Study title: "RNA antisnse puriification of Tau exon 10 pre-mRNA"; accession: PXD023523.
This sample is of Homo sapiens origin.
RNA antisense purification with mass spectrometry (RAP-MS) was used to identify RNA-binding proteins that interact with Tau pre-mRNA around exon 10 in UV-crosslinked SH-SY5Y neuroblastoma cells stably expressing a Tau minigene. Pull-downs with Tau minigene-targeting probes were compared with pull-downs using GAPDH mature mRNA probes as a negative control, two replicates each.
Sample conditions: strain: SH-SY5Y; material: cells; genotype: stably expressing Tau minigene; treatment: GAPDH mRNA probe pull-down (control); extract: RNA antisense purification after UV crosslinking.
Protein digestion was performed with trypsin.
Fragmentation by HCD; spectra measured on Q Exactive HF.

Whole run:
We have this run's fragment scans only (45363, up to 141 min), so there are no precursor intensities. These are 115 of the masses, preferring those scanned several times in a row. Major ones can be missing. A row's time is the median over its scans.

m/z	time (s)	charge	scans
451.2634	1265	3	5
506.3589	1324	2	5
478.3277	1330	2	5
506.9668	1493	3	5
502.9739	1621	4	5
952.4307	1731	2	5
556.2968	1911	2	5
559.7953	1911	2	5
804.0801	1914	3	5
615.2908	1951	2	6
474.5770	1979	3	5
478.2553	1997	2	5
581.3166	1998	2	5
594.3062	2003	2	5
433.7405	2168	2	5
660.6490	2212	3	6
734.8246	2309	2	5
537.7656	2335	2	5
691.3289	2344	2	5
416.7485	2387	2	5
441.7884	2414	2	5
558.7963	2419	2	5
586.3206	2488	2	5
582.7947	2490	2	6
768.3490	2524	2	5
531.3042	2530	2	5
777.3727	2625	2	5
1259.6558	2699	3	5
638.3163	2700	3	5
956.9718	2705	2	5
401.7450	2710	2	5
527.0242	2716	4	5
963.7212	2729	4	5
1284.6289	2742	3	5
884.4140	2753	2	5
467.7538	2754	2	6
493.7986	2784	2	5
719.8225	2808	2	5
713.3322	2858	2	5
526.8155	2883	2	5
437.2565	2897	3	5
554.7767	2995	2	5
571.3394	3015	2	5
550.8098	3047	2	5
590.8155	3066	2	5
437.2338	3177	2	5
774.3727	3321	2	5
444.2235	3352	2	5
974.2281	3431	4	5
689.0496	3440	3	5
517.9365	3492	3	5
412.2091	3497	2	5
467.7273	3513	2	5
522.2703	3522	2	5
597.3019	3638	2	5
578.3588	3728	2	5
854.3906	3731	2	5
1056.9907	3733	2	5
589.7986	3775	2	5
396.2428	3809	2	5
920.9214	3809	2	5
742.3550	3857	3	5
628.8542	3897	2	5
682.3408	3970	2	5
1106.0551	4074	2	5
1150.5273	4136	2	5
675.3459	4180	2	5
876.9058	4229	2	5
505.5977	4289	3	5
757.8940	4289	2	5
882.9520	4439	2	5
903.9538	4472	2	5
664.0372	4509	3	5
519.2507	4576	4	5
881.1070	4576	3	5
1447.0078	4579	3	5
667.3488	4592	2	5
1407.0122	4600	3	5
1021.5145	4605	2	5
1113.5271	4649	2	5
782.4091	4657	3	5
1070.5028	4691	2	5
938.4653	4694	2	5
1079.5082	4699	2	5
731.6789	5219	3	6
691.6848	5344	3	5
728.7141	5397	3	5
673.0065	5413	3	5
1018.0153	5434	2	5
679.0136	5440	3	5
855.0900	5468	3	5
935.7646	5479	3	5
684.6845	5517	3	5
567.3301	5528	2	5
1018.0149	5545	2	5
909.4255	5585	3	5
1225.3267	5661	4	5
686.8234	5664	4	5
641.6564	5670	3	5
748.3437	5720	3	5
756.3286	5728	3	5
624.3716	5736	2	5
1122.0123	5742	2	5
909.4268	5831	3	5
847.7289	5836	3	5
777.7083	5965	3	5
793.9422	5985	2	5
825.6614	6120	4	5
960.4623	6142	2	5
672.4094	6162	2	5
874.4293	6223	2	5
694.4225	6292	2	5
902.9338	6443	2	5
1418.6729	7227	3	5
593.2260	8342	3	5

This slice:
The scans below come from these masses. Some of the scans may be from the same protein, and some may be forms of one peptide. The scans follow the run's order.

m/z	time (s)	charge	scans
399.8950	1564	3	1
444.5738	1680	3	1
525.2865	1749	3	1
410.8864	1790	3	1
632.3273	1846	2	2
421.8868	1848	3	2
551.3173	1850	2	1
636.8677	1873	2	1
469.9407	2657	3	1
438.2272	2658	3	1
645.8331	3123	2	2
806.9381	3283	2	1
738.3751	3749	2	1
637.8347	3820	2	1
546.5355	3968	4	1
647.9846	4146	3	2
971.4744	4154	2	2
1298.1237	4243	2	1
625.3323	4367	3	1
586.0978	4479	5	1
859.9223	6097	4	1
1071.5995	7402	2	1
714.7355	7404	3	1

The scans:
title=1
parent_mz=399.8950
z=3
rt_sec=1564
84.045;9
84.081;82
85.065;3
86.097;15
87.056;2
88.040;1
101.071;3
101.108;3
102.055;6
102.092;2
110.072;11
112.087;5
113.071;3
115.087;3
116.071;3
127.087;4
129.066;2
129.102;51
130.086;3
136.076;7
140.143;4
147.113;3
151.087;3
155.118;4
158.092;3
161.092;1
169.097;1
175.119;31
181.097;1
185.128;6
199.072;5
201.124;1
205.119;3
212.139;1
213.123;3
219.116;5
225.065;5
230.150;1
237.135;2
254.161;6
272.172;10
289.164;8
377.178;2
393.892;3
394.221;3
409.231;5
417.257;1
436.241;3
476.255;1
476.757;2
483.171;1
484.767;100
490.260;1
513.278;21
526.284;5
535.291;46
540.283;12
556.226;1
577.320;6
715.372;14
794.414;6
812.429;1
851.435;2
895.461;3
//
Ions assigned:
ion	m/z
y1 +R	175.119
y3 +SD	377.178
y4 +L	490.260
y6 +PQ	715.372
y7 2+ +R	436.241
y8 2+ +P	484.767
y9 2+ +T	535.291
b2 +KT	230.150
y1-NH3	158.092
y8-NH3 2+	476.255
y9-H2O 2+	526.284
b2-H2O	212.139
b2-NH3	213.123
a1	101.108
precursor-H2O 3+	393.892
precursor-NH3 3+	394.221
internal LS	201.124
internal PR	254.161
immonium Q-NH3	84.045
immonium K-NH3	84.081
immonium L/I	86.097
immonium D	88.040
immonium Q	101.071
immonium R-NH3	112.087
Call: KTPRPQLSDR
Reliability: 99%
Other candidates: -
Source protein: Atypical kinase COQ8B, mitochondrial (COQ8B, Q96D53)

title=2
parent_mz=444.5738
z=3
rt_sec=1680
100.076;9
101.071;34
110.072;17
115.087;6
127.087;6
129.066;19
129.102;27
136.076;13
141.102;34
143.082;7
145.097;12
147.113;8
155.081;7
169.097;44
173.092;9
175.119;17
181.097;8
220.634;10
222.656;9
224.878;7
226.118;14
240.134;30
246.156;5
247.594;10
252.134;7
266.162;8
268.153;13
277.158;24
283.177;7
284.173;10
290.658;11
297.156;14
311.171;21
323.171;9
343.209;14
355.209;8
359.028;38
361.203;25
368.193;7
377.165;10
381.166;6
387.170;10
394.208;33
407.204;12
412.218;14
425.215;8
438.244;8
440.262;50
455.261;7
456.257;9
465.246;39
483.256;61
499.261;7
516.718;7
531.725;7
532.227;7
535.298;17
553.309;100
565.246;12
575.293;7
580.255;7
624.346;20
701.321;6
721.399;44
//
Ions assigned:
ion	m/z
y1 +K	147.113
y2 +H	284.173
y3 +A	355.209
y4 +T	456.257
y5 +P	553.309
y5 2+	277.158
y6 +A	624.346
y7 +P	721.399
y7 2+	361.203
b2 +GA	129.066
b3 +P	226.118
b4 +A	297.156
b5 +A	368.193
y1-H2O	129.102
y2-H2O	266.162
y4-H2O	438.244
y5-H2O	535.298
y5-H2O 2+	268.153
a2	101.071
internal APA	240.134
internal APAA	311.171
internal PTAH	407.204
internal PAAAT	412.218
internal PAAATA	483.256
internal PAPTAH	575.293
immonium H	110.072
Call: GAPAAATAPAPTAHK
Reliability: 99%
Other candidates: -
Source protein: Histone H1.10 (H1-10, Q92522)

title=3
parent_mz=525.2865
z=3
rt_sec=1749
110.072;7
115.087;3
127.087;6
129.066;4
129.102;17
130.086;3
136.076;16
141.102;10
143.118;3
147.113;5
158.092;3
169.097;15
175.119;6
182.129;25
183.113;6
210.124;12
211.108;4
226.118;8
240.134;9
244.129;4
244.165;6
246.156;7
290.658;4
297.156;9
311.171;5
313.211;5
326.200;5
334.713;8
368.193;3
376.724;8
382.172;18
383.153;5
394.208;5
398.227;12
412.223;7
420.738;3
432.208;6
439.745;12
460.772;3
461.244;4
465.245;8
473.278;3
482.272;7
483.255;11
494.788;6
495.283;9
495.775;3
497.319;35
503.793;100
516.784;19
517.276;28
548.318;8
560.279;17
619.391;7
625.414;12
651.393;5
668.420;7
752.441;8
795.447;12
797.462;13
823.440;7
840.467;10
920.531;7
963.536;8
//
Ions assigned:
ion	m/z
y1 +K	147.113
y7	795.447
y7 2+	398.227
y9 +PA	963.536
y9 2+	482.272
b2 +GA	129.066
b3 +P	226.118
b4 +A	297.156
b5 +A	368.193
y1-H2O	129.102
y1-NH3	130.086
immonium H	110.072
Call: GAPAAATAPAPTAHK(carb)AK
Reliability: 35%
Other candidates: -
Source protein: Histone H1.10 (H1-10, Q92522), if the peptide is right

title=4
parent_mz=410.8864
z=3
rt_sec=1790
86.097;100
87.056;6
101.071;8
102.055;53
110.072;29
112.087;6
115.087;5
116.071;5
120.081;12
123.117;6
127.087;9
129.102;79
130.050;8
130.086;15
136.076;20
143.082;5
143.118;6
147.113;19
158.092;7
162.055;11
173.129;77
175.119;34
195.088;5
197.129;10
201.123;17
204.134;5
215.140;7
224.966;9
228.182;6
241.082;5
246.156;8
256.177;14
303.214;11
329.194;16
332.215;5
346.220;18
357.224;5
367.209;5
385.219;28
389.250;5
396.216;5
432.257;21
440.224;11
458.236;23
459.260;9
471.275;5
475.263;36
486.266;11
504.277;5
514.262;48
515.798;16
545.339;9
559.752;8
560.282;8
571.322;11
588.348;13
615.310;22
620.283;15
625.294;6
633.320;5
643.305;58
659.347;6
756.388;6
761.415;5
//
Ions assigned:
ion	m/z
y1 +R	175.119
y2 +K(carb)	346.220
y3 +E	475.263
y4 +L	588.348
b2 +RV	256.177
b3 +E	385.219
b4 +E	514.262
b5 +E	643.305
b6 +L	756.388
y1-NH3	158.092
y2-NH3	329.194
y3-NH3	458.236
y4-NH3	571.322
b3-H2O	367.209
b5-H2O	625.294
a2	228.182
a3	357.224
a4	486.266
a5	615.310
immonium L/I	86.097
immonium E	102.055
immonium R-NH3	112.087
Call: RVEEELEK(carb)R
Reliability: 90%
Other candidates: -
Source protein: Arginine and glutamate-rich protein 1 (ARGLU1, Q9NWB6)

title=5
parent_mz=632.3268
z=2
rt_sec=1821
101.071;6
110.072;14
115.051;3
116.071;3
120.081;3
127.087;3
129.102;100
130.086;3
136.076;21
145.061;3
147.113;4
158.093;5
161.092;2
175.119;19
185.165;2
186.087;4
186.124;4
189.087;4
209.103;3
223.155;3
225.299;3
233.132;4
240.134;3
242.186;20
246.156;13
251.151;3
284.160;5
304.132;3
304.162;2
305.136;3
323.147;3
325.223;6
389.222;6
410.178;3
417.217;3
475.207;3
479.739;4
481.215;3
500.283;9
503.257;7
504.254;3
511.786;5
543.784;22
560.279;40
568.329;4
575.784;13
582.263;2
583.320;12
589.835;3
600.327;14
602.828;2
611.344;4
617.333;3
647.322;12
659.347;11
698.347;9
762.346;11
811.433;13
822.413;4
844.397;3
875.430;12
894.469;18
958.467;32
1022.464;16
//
Ions assigned:
ion	m/z
y1 +R	175.119
y2 +E	304.162
y4 +PV	500.283
y5 +M(ox)	647.322
y6 +D	762.346
y7 +I	875.430
y8 +M(ox)	1022.464
y9 2+ +K	575.784
b2 +IK	242.186
b3 +M(ox)	389.222
b5 +ID	617.333
y1-NH3	158.093
y5-CH4SO	583.320
y6-CH4SO	698.347
y7-CH4SO	811.433
y8-CH4SO	958.467
y9-CH4SO 2+	543.784
b3-CH4SO	325.223
b7-NH3	844.397
precursor-CH4SO 2+	600.327
Call: IKM(ox)IDM(ox)PVER
Reliability: 99%
Other candidates: -
Source protein: RNA-binding protein with serine-rich domain 1 (RNPS1, Q15287)

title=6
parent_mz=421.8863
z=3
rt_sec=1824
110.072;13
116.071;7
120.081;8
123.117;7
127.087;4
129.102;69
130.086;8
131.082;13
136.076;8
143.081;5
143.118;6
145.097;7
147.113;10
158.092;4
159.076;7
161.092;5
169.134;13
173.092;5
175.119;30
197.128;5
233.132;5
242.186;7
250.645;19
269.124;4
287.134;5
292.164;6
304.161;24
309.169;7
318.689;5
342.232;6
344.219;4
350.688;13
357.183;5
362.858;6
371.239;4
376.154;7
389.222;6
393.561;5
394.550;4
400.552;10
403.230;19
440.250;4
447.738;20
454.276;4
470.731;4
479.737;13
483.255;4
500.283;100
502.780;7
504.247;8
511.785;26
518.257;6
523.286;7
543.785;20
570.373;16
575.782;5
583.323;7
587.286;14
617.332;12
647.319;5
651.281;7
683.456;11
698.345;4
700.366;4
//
The same neutral mass as scan 5, in a different charge state and at about the same time. The peaks in common include scan 5's b2, b3, b5, y1, y2, y4, y5 and y9 2+.
Ions assigned:
ion	m/z
y1 +R	175.119
y2 +E	304.161
y3 +V	403.230
y4 +P	500.283
y4 2+	250.645
y5 +M(ox)	647.319
y9 2+	575.782
b2 +IK	242.186
b3 +M(ox)	389.222
b5 +ID	617.332
b5 2+	309.169
y1-NH3	158.092
y2-NH3	287.134
y4-NH3	483.255
y5-CH4SO	583.323
y6-CH4SO	698.345
y9-CH4SO 2+	543.785
b6-CH4SO	700.366
precursor-CH4SO 3+	400.552
internal M(ox)ID	376.154
internal KM(ox)ID	504.247
Call: IKM(ox)IDM(ox)PVER
Reliability: 99%
Other candidates: -
Source protein: RNA-binding protein with serine-rich domain 1 (RNPS1, Q15287)

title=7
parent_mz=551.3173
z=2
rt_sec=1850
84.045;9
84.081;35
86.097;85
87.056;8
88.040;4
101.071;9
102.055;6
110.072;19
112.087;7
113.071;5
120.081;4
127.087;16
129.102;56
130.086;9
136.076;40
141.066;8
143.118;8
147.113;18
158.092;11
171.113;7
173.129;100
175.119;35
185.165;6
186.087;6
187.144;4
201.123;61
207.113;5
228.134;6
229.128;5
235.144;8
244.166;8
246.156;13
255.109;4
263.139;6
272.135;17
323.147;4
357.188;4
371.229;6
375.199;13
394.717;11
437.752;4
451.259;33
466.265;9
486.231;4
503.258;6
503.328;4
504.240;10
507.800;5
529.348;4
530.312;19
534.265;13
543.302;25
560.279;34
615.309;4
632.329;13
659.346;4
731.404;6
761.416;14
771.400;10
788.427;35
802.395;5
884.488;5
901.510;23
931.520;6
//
Ions assigned:
ion	m/z
y1 +K	147.113
y3 +NN	375.199
y4 +E	504.240
y6 +VK	731.404
y7 +G	788.427
y7 2+	394.717
y8 +L	901.510
y8 2+	451.259
y9 2+ +L	507.800
b2 +SL	201.123
b4 +LG	371.229
y1-H2O	129.102
y1-NH3	130.086
y3-H2O	357.188
y4-H2O	486.231
y5-NH3	615.309
y7-NH3	771.400
y8-NH3	884.488
a2	173.129
internal LG-CO	143.118
internal LG	171.113
immonium E-H2O	84.045
immonium K-NH3	84.081
immonium L/I	86.097
immonium N	87.056
immonium E	102.055
Call: SLLGVKENNK
Reliability: 99%
Other candidates: -
Source protein: RNA-binding protein with serine-rich domain 1 (RNPS1, Q15287)

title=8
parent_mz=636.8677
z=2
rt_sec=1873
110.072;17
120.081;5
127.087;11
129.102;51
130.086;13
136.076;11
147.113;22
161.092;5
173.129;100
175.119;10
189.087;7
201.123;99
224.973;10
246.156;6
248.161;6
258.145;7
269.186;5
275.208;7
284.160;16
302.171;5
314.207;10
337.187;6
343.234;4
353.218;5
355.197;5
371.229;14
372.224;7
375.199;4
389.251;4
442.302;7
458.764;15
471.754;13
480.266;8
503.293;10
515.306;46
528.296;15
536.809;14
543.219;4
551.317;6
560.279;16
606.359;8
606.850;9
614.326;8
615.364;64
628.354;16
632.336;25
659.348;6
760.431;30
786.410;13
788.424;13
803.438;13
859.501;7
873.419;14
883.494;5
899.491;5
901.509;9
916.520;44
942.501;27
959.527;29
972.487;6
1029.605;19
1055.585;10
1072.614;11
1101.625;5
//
Relative to scan 7, this peptide measures about 171.10 Da heavier. Recurring here: scan 7's b2, b4 and y1. Moved by the same mass, divided by the ion's charge: that scan's y7 to 959.527 (y8 here), y7 2+ to 480.266 (y8 2+ here), y8 to 1072.614 (y9 here), y8 2+ to 536.809 (y9 2+ here).
Ions assigned:
ion	m/z
y1 +K	147.113
y2 +K	275.208
y3 +N	389.251
y4 +N	503.293
y5 +E	632.336
y6 +K(carb)	803.438
y8 +GV	959.527
y8 2+	480.266
y9 +L	1072.614
y9 2+	536.809
b2 +SL	201.123
b3 +L	314.207
b4 +G	371.229
y1-H2O	129.102
y1-NH3	130.086
y3-NH3	372.224
y5-H2O	614.326
y6-NH3	786.410
y8-NH3	942.501
y8-NH3 2+	471.754
y9-NH3	1055.585
y9-NH3 2+	528.296
b4-H2O	353.218
a2	173.129
a4	343.234
precursor-NH3 2+	628.354
Call: SLLGVK(carb)ENNKK
Reliability: 90%
Other candidates: -
Source protein: RNA-binding protein with serine-rich domain 1 (RNPS1, Q15287)

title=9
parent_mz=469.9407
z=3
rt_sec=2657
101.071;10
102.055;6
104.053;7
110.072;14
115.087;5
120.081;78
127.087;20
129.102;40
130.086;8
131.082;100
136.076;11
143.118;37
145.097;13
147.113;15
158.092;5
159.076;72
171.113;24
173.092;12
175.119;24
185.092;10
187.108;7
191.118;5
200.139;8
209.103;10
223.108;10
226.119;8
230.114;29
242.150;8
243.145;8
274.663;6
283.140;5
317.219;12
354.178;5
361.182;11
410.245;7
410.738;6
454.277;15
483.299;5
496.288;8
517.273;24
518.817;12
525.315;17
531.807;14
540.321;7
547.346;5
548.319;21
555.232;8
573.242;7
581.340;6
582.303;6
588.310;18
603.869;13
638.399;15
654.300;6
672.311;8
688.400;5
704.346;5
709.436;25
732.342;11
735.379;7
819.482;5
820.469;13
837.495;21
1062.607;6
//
Ions assigned:
ion	m/z
y1 +K	147.113
y3 +GL	317.219
y4 +H	454.277
y5 +A	525.315
y6 +L	638.399
y7 +A	709.436
y8 +Q	837.495
y10 2+ +AK(carb)	540.321
b2 +SA	159.076
b3 +A	230.114
y1-H2O	129.102
y1-NH3	130.086
y8-NH3	820.469
y8-NH3 2+	410.738
y9-NH3 2+	496.288
y10-NH3	1062.607
y10-NH3 2+	531.807
y11-NH3 2+	581.340
a2	131.082
internal AV-CO	143.118
internal AV	171.113
internal AH	209.103
internal AAV	242.150
internal AK(carb)	243.145
immonium Q	101.071
immonium H	110.072
Call: SAAVAK(carb)QALAHGLK
Reliability: 70%
Other candidates: -
Source protein: Aconitate hydratase, mitochondrial (ACO2, Q99798), if the peptide is right

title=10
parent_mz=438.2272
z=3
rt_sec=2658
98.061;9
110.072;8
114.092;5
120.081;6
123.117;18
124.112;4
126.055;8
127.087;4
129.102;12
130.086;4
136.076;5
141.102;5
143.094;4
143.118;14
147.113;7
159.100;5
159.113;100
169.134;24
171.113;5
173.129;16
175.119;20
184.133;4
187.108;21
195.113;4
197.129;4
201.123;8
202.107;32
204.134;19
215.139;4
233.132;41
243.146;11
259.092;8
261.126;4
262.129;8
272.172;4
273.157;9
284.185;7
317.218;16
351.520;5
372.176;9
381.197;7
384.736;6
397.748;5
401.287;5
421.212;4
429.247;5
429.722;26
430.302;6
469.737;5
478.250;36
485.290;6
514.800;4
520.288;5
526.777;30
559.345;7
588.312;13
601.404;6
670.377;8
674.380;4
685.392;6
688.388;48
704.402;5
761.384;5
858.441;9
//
Ions assigned:
ion	m/z
y1 +R	175.119
y5	761.384
y5 2+	381.197
y6 +P	858.441
y6 2+	429.722
y7 2+ +P	478.250
y8 2+ +P	526.777
y8 3+	351.520
b2 +M(ox)L	261.126
y6-NH3 2+	421.212
y7-NH3 2+	469.737
b2-CH4SO	197.129
a2	233.132
Call: M(ox)LPPPPM(ox)WRR
Reliability: 98%
Other candidates: -
Source protein: RNA-binding protein with serine-rich domain 1 (RNPS1, Q15287)

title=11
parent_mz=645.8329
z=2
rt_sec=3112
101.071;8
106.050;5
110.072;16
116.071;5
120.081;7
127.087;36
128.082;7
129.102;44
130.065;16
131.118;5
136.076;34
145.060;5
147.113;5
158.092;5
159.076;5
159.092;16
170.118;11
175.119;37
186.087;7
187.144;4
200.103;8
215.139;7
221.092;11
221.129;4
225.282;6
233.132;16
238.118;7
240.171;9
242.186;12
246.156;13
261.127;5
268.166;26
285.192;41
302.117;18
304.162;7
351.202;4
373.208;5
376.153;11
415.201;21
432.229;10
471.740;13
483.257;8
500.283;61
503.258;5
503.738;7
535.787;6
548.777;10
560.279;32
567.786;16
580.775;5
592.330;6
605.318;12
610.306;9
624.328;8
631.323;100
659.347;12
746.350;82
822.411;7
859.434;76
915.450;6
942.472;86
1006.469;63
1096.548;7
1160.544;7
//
Against scan 5, the neutral mass is about 27.01 Da heavier. Recurring here: scan 5's y1, y2 and y4.
Ions assigned:
ion	m/z
y1 +R	175.119
y2 +E	304.162
y4 +PV	500.283
y5 +M	631.323
y6 +D	746.350
y7 +I	859.434
y8 +M(ox)	1006.469
y8 2+	503.738
b2 +IK(carb)	285.192
b3 +M(ox)	432.229
y1-NH3	158.092
y4-NH3	483.257
y8-CH4SO	942.472
y8-CH4SO 2+	471.740
y9-NH3	1160.544
y9-NH3 2+	580.775
b2-NH3	268.166
b3-NH3	415.201
internal M(ox)I-CO	233.132
internal M(ox)I	261.127
internal M(ox)ID	376.153
Call: IK(carb)M(ox)IDMPVER
Reliability: 55%
Other candidates: (carb)-IKM(ox)IDMPVER 35%
Same sequence; the site is what is uncertain.
Source protein: RNA-binding protein with serine-rich domain 1 (RNPS1, Q15287)

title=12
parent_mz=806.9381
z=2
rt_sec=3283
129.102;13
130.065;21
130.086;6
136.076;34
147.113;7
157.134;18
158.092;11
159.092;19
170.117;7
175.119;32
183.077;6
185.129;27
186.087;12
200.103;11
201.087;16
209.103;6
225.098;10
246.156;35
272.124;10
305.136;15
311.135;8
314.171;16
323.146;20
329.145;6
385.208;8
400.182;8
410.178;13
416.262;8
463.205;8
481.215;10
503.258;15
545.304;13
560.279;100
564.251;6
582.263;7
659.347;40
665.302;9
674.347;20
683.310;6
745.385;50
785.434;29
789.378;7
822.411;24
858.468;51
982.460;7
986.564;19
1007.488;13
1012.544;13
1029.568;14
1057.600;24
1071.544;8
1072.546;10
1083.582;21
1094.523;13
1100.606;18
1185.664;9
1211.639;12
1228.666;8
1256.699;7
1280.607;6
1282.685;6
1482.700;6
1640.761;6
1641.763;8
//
Ions assigned:
ion	m/z
y1 +R	175.119
y3 +QL	416.262
y4 +E	545.304
y5 +E	674.347
y6 +A	745.385
y7 +L	858.468
y8 +K(carb)	1029.568
y9 +A	1100.606
y10 +Q	1228.666
b2 +IA	185.129
b3 +E	314.171
b4 +A	385.208
y1-NH3	158.092
y8-NH3	1012.544
y9-NH3	1083.582
y10-NH3	1211.639
y11-NH3	1282.685
a2	157.134
internal AEA	272.124
internal EAQ-H2O	311.135
internal EAQ	329.145
internal AEAQ	400.182
Call: IAEAQAK(carb)LAEEQLR
Reliability: 90%
Other candidates: -
Source protein: Arginine and glutamate-rich protein 1 (ARGLU1, Q9NWB6)

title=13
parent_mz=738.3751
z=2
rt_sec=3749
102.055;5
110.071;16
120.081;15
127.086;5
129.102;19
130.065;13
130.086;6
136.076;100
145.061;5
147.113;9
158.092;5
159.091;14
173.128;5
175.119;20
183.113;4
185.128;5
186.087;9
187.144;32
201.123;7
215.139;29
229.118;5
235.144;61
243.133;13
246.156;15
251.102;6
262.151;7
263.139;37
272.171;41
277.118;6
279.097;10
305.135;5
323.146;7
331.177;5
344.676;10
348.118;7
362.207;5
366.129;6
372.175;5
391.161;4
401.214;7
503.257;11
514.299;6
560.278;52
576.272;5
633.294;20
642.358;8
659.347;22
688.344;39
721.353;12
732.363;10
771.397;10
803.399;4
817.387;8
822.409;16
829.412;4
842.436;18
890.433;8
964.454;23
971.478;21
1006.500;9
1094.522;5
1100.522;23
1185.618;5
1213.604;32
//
Ions assigned:
ion	m/z
y1 +R	175.119
y2 +P	272.171
y3 +E	401.214
y4 +L	514.299
y5 +Q	642.358
y6 +E	771.397
y7 +A	842.436
y8 +E	971.478
y9 +E	1100.522
y10 +L	1213.604
b2 +YV	263.139
y1-NH3	158.092
a2	235.144
internal LE-CO	215.139
internal LE	243.133
internal LEE	372.175
immonium E	102.055
immonium Y	136.076
Call: YVLEEAEQLEPR
Reliability: 99%
Other candidates: -
Source protein: Pre-mRNA-splicing factor 38A (PRPF38A, Q8NAV1)

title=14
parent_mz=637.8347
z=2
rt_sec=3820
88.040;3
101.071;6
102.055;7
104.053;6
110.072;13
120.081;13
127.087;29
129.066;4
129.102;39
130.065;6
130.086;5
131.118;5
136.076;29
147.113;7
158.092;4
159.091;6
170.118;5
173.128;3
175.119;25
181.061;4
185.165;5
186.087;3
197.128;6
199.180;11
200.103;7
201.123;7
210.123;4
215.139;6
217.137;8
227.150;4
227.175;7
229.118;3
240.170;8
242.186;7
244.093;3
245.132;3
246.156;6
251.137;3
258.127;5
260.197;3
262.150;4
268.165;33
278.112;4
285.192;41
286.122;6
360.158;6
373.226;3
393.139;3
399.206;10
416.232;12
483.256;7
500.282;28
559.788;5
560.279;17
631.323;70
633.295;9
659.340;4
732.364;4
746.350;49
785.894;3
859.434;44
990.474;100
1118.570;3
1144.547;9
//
Ions assigned:
ion	m/z
y1 +R	175.119
y4 +PVE	500.282
y5 +M	631.323
y6 +D	746.350
y7 +I	859.434
y8 +M	990.474
b2 +IK(carb)	285.192
b3 +M	416.232
y1-NH3	158.092
y4-NH3	483.256
y9-NH3	1144.547
b2-NH3	268.165
b3-NH3	399.206
internal PV	197.128
internal ID-CO	201.123
internal MI-CO	217.137
internal ID	229.118
internal MI	245.132
internal MID	360.158
immonium D	88.040
immonium E	102.055
immonium M	104.053
Call: IK(carb)MIDMPVER
Reliability: 55%
Other candidates: (carb)-IKMIDMPVER 35%
Same sequence; the site is what is uncertain.
Source protein: RNA-binding protein with serine-rich domain 1 (RNPS1, Q15287)

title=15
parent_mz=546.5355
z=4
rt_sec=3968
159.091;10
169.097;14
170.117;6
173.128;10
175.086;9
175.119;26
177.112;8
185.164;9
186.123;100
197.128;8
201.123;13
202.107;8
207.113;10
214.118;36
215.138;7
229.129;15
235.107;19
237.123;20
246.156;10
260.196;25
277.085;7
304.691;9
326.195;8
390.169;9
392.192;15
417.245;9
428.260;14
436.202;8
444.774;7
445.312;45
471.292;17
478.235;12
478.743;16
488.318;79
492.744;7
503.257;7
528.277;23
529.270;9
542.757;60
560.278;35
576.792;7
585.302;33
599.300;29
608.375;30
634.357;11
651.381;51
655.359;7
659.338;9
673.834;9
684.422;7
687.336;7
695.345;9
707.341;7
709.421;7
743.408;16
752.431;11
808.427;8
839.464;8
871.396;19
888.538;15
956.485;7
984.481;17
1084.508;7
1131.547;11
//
Ions assigned:
ion	m/z
y2 +IK	260.196
y4 +GK(carb)	488.318
y5 +Y	651.381
y5 2+	326.195
y6 +T	752.431
y7 +S	839.464
b2 +NV	214.118
b6	695.345
b7 +I	808.427
b8 2+ +M(ox)	478.235
b9 +E	1084.508
b9 2+	542.757
b10 2+ +I	599.300
y4-NH3	471.292
y5-NH3	634.357
b12-H2O 2+	707.341
a2	186.123
internal VT-CO	173.128
internal VT	201.123
internal FS-CO	207.113
internal GK(carb)	229.129
internal FS	235.107
internal M(ox)E	277.085
internal IM(ox)E	390.169
internal YGK(carb)	392.192
Call: NVTKDHIM(ox)EIFSTYGK(carb)IK
Reliability: 90%
Other candidates: -
Source protein: RNA-binding protein with serine-rich domain 1 (RNPS1, Q15287)

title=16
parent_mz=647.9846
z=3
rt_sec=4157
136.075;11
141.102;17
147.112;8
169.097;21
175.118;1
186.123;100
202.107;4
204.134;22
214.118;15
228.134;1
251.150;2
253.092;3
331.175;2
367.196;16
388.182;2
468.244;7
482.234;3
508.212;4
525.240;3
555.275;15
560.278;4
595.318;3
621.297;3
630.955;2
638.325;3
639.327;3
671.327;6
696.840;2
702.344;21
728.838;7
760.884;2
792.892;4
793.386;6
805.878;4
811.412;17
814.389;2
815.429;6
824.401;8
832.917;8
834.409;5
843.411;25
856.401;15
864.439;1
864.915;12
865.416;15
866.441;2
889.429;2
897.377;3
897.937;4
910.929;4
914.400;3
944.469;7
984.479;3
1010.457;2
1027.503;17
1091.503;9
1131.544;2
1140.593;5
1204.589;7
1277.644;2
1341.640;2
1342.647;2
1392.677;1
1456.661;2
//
Ions assigned:
ion	m/z
y1 +K	147.112
y2 +G	204.134
y3 +Y	367.196
y4 +T	468.244
y5 +S	555.275
y6 +F	702.344
y7 +I	815.429
y8 +E	944.469
y9 +M(ox)	1091.503
y10 +I	1204.589
y11 +H	1341.640
y11 2+	671.327
y12 +D	1456.661
y12 2+	728.838
y13 2+ +K(carb)	814.389
y14 2+ +T	864.915
b2 +NV	214.118
y9-CH4SO	1027.503
y10-CH4SO	1140.593
y11-CH4SO	1277.644
y11-CH4SO 2+	639.327
y12-CH4SO	1392.677
y12-CH4SO 2+	696.840
y13-NH3 2+	805.878
y14-CH4SO 2+	832.917
y14-NH3 2+	856.401
b7-NH3	834.409
a2	186.123
internal HI	251.150
internal DH	253.092
internal TK(carb)D	388.182
internal TK(carb)DH	525.240
immonium Y	136.075
y14 2+ M+1	865.416
y11 M+1	1342.647
Call: NVTK(carb)DHIM(ox)EIFSTYGK
Reliability: 90%
Other candidates: -
Source protein: RNA-binding protein with serine-rich domain 1 (RNPS1, Q15287)

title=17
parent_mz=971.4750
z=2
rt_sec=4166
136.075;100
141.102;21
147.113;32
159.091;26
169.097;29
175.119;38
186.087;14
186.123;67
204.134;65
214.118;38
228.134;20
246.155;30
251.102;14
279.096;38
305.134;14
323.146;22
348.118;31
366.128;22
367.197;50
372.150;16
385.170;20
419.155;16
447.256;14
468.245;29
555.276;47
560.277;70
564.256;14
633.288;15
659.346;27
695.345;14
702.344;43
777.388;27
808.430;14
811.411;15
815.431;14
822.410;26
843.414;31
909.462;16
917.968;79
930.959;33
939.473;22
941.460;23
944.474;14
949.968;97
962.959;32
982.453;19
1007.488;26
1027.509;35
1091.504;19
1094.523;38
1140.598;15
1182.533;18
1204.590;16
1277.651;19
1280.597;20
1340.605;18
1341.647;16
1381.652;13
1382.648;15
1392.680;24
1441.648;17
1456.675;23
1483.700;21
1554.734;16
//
Same neutral mass as scan 16, in a different charge state and at about the same time. The peaks in common include that scan's y5, y6, y7, y8, y9, y10, y11 and y12.
Ions assigned:
ion	m/z
y1 +K	147.113
y2 +G	204.134
y3 +Y	367.197
y4 +T	468.245
y5 +S	555.276
y6 +F	702.344
y7 +I	815.431
y8 +E	944.474
y9 +M(ox)	1091.504
y10 +I	1204.590
y11 +H	1341.647
y12 +D	1456.675
b2 +NV	214.118
b9 2+	564.256
y9-CH4SO	1027.509
y10-CH4SO	1140.598
y11-CH4SO	1277.651
y12-CH4SO	1392.680
a2	186.123
precursor-CH4SO 2+	939.473
precursor-NH3 2+	962.959
immonium Y	136.075
Call: NVTK(carb)DHIM(ox)EIFSTYGK
Reliability: 85%
Other candidates: -
Source protein: RNA-binding protein with serine-rich domain 1 (RNPS1, Q15287)

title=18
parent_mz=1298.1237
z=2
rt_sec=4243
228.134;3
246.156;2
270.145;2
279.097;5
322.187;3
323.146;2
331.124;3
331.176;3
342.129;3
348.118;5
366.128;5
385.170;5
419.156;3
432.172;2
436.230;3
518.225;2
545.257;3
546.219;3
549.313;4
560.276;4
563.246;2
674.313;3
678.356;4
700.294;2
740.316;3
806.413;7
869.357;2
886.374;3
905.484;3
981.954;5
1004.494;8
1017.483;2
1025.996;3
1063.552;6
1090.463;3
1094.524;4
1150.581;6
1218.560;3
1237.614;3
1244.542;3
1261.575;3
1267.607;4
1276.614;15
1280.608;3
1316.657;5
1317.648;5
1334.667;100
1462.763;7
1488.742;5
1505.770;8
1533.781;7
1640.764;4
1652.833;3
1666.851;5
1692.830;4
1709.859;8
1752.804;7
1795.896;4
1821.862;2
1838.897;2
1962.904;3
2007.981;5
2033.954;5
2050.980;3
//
Ions assigned:
ion	m/z
y2 +FR	322.187
y3 +N	436.230
y4 +L	549.313
y5 +E	678.356
y6 +Q	806.413
y7 +V	905.484
y9 +GT	1063.552
y10 +S	1150.581
y11 +S	1237.614
y12 +P	1334.667
y13 +K(carb)	1505.770
y14 +F	1652.833
y15 +G	1709.859
y16 +E	1838.897
y18 +PD	2050.980
y18 2+	1025.996
b5	545.257
b8 +PDE	886.374
b10 +GF	1090.463
b11 +K(carb)	1261.575
y12-H2O	1316.657
y12-NH3	1317.648
y13-NH3	1488.742
y15-NH3	1692.830
y16-NH3	1821.862
y18-NH3	2033.954
y18-NH3 2+	1017.483
b7-NH3	740.316
b8-NH3	869.357
b11-NH3	1244.542
internal VQ	228.134
internal SEN	331.124
internal PDE	342.129
internal TSEN	432.172
internal PDEGF	546.219
Call: ITSENPDEGFK(carb)PSSGTVQELNFR
Reliability: 90%
Other candidates: -
Source protein: Acetyl-CoA carboxylase 1 (ACACA, Q13085) (or a close relative)

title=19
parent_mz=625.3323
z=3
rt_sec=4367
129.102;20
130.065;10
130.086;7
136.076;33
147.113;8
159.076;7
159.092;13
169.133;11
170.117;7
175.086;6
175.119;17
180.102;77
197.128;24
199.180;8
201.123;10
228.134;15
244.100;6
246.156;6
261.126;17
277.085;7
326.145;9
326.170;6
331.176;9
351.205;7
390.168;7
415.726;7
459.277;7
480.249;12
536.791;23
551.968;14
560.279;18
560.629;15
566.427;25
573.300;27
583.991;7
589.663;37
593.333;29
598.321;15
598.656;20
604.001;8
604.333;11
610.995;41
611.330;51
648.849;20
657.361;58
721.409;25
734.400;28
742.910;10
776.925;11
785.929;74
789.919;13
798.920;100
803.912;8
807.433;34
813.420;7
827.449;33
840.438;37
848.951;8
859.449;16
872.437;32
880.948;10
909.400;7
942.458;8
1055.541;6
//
Ions assigned:
ion	m/z
y1 +R	175.119
y3 +RQ	459.277
y5 2+ +LE	351.205
y6 2+ +E	415.726
y7 2+ +E	480.249
y8 2+ +L	536.791
y9 2+ +L	593.333
y10 2+ +Q	657.361
y11 2+ +K(carb)	742.910
y12 2+ +E	807.433
y13 2+ +M(ox)	880.948
b2 +IM(ox)	261.126
b3 +E	390.168
y6-NH3	813.420
y7-NH3	942.458
y8-NH3	1055.541
y10-NH3 2+	648.849
y11-NH3 2+	734.400
y12-NH3 2+	798.920
y13-CH4SO 2+	848.951
y13-NH3 2+	872.437
b2-CH4SO	197.128
b3-CH4SO	326.170
precursor-CH4SO 3+	604.001
precursor-CH4SO 3+ M+1	604.333
Call: IM(ox)EK(carb)QLLEELERQR
Reliability: 90%
Other candidates: -
Source protein: Arginine and glutamate-rich protein 1 (ARGLU1, Q9NWB6)

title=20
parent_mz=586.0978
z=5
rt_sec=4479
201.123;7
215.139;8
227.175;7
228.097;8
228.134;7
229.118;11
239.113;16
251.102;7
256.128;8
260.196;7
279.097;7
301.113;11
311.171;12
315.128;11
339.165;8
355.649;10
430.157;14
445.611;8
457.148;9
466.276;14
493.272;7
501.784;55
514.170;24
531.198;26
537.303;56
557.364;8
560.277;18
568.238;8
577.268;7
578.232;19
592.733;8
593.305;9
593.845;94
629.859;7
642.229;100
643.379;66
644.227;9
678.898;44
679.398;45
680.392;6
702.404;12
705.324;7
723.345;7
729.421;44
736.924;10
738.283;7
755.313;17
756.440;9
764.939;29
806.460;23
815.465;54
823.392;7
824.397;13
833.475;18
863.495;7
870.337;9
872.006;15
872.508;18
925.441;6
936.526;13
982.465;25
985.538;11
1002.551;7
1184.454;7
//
Ions assigned:
ion	m/z
y4	466.276
y8 2+	501.784
y9 2+ +A	537.303
y10 2+ +L	593.845
y11 2+ +V	643.379
y12 2+ +A	678.898
y13 2+ +T	729.421
y14 2+ +A	764.939
y15 2+ +T	815.465
y16 2+ +I	872.006
y17 2+ +E	936.526
b4	457.148
b5 +G	514.170
b6 +Q	642.229
b7 +I	755.313
b8 +D	870.337
b11 +GQE	1184.454
b11 2+	592.733
y6-NH3	702.404
y8-NH3	985.538
y8-NH3 2+	493.272
y15-H2O 2+	806.460
y16-NH3 2+	863.495
b6-CH4SO	578.232
b7-NH3	738.283
internal ID-CO	201.123
internal IT	215.139
internal ID	229.118
internal DGQ	301.113
internal GQE	315.128
internal DGQE	430.157
y12 2+ M+1	679.398
y16 2+ M+1	872.508
Call: HM(ox)DGGQIDGQEITATAVLAPWPRPPPR
Reliability: 99%
Other candidates: -
Source protein: RNA-binding protein with serine-rich domain 1 (RNPS1, Q15287)

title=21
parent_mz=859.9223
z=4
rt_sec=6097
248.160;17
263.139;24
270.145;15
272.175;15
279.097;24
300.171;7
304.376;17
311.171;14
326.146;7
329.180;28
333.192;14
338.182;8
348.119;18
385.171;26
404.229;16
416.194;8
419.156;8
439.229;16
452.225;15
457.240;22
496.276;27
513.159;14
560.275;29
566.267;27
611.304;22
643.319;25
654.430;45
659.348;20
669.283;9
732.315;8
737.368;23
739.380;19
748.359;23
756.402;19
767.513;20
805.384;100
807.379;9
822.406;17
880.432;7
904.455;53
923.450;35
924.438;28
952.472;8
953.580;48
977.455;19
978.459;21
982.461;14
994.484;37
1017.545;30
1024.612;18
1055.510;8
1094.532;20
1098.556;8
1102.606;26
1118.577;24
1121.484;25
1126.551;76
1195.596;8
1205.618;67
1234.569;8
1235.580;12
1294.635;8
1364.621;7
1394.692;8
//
Ions assigned: -
Call: no peptide assigned

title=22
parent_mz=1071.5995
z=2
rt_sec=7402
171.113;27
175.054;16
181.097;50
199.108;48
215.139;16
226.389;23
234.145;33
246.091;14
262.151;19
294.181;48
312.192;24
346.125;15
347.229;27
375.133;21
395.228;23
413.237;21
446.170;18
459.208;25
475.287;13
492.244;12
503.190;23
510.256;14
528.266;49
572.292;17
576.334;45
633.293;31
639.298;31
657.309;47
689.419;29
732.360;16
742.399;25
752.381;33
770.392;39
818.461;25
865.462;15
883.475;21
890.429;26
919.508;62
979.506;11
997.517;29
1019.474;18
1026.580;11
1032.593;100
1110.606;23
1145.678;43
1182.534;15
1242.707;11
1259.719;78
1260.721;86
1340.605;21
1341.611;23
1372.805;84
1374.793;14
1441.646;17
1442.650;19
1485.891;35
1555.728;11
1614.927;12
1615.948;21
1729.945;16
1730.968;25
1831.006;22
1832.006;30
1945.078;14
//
Ions assigned:
ion	m/z
y2 +SK	234.145
y3 +L	347.229
y4 +Q	475.287
y5 +T	576.334
y6 +L	689.419
y7 +E	818.461
y8 +T	919.508
y9 +L	1032.593
y10 +I	1145.678
y11 +N	1259.719
y12 +L	1372.805
y13 +L	1485.891
y14 +E	1614.927
y15 +D	1729.945
y16 +T	1831.006
b2 +PT	199.108
b3 +L	312.192
b4 +T	413.237
b5 +D	528.266
b6 +E	657.309
b7 +L	770.392
b8 +L	883.475
b9 +N	997.517
b10 +I	1110.606
b2-H2O	181.097
b3-H2O	294.181
b4-H2O	395.228
b5-H2O	510.256
b6-H2O	639.298
b7-H2O	752.381
b8-H2O	865.462
b9-H2O	979.506
a2	171.113
a7	742.399
internal TL	215.139
internal TDE	346.125
internal LTDE	459.208
y11 M+1	1260.721
y16 M+1	1832.006
Call: PTLTDELLNILTELTQLSK
Reliability: 99%
Other candidates: -
Source protein: Acetyl-CoA carboxylase 1 (ACACA, Q13085)

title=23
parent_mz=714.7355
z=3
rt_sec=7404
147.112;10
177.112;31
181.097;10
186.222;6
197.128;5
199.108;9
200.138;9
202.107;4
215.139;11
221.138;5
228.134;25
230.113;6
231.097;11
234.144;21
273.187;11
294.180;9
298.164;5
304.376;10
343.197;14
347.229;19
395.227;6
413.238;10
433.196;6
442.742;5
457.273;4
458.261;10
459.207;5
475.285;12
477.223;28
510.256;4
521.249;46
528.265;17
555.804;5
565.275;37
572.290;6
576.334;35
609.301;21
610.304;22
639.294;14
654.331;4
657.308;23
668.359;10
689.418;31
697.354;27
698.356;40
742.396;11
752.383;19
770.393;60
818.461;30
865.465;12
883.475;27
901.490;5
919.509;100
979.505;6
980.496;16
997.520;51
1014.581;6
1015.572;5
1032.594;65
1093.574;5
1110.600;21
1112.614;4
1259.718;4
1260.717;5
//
Same neutral mass as scan 22, in a different charge state and at about the same time. The peaks in common include scan 22's y3, y4, y5, y6, y7, y8, y9 and y11.
Ions assigned:
ion	m/z
y1 +K	147.112
y2 +S	234.144
y3 +L	347.229
y4 +Q	475.285
y5 +T	576.334
y6 +L	689.418
y7 +E	818.461
y8 +T	919.509
y9 +L	1032.594
y11 +NI	1259.718
b2 +PT	199.108
b4 +LT	413.238
b5 +D	528.265
b6 +E	657.308
b7 +L	770.393
b8 +L	883.475
b9 +N	997.520
b10 +I	1110.600
y4-H2O	457.273
y4-NH3	458.261
y8-H2O	901.490
y9-H2O	1014.581
y9-NH3	1015.572
b2-H2O	181.097
b3-H2O	294.180
b4-H2O	395.227
b5-H2O	510.256
b6-H2O	639.294
b7-H2O	752.383
b8-H2O	865.465
b9-H2O	979.505
b9-NH3	980.496
b10-NH3	1093.574
a7	742.396
internal TL-H2O	197.128
internal LN-CO	200.138
internal TL	215.139
internal LN	228.134
internal TQ	230.113
internal TE	231.097
internal LTQ	343.197
internal LTDE	459.207
y11 M+1	1260.717
Call: PTLTDELLNILTELTQLSK
Reliability: 99%
Other candidates: -
Source protein: Acetyl-CoA carboxylase 1 (ACACA, Q13085)

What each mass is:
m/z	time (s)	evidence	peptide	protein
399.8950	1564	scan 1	KTPRPQLSDR	COQ8B
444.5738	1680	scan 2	GAPAAATAPAPTAHK	H1-10
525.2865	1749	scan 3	GAPAAATAPAPTAHK(carb)AK (only a guess)	H1-10, if the peptide is right
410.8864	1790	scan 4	RVEEELEK(carb)R	ARGLU1
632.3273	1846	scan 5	IKM(ox)IDM(ox)PVER	RNPS1
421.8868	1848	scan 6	IKM(ox)IDM(ox)PVER	RNPS1
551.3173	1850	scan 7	SLLGVKENNK	RNPS1
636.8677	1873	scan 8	SLLGVK(carb)ENNKK	RNPS1
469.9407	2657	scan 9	SAAVAK(carb)QALAHGLK (uncertain)	ACO2, if the peptide is right
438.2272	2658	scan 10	M(ox)LPPPPM(ox)WRR	RNPS1
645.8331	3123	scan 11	IK(carb)M(ox)IDMPVER (site uncertain)	RNPS1
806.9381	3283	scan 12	IAEAQAK(carb)LAEEQLR	ARGLU1
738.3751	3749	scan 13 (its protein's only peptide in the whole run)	YVLEEAEQLEPR	PRPF38A (rests on one peptide)
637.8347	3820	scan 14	IK(carb)MIDMPVER (site uncertain)	RNPS1
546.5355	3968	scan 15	NVTKDHIM(ox)EIFSTYGK(carb)IK	RNPS1
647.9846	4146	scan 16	NVTK(carb)DHIM(ox)EIFSTYGK	RNPS1
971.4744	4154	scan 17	NVTK(carb)DHIM(ox)EIFSTYGK	RNPS1
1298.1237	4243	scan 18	ITSENPDEGFK(carb)PSSGTVQELNFR	ACACA (or a close relative)
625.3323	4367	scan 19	IM(ox)EK(carb)QLLEELERQR	ARGLU1
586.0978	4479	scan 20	HM(ox)DGGQIDGQEITATAVLAPWPRPPPR	RNPS1
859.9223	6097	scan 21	unlabelled	-
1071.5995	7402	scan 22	PTLTDELLNILTELTQLSK	ACACA
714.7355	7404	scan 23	PTLTDELLNILTELTQLSK	ACACA

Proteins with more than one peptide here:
- Scans 4, 12 and 19: 3 peptides of Arginine and glutamate-rich protein 1 (ARGLU1, Q9NWB6). These scans cover residues 141-149, 167-180 and 212-225 of its 273 residues.
- Scans 5, 6, 7, 8, 10, 11, 14, 15, 16, 17 and 20: 7 peptides of RNA-binding protein with serine-rich domain 1 (RNPS1, Q15287). These scans cover residues 10-20, 171-196, 222-248 and 256-265 of its 305 residues.
- Scans 18, 22 and 23: 2 peptides of Acetyl-CoA carboxylase 1 (ACACA, Q13085). These scans cover residues 510-532 and 1053-1071 of its 2346 residues. 1 of the peptides could also come from a close relative.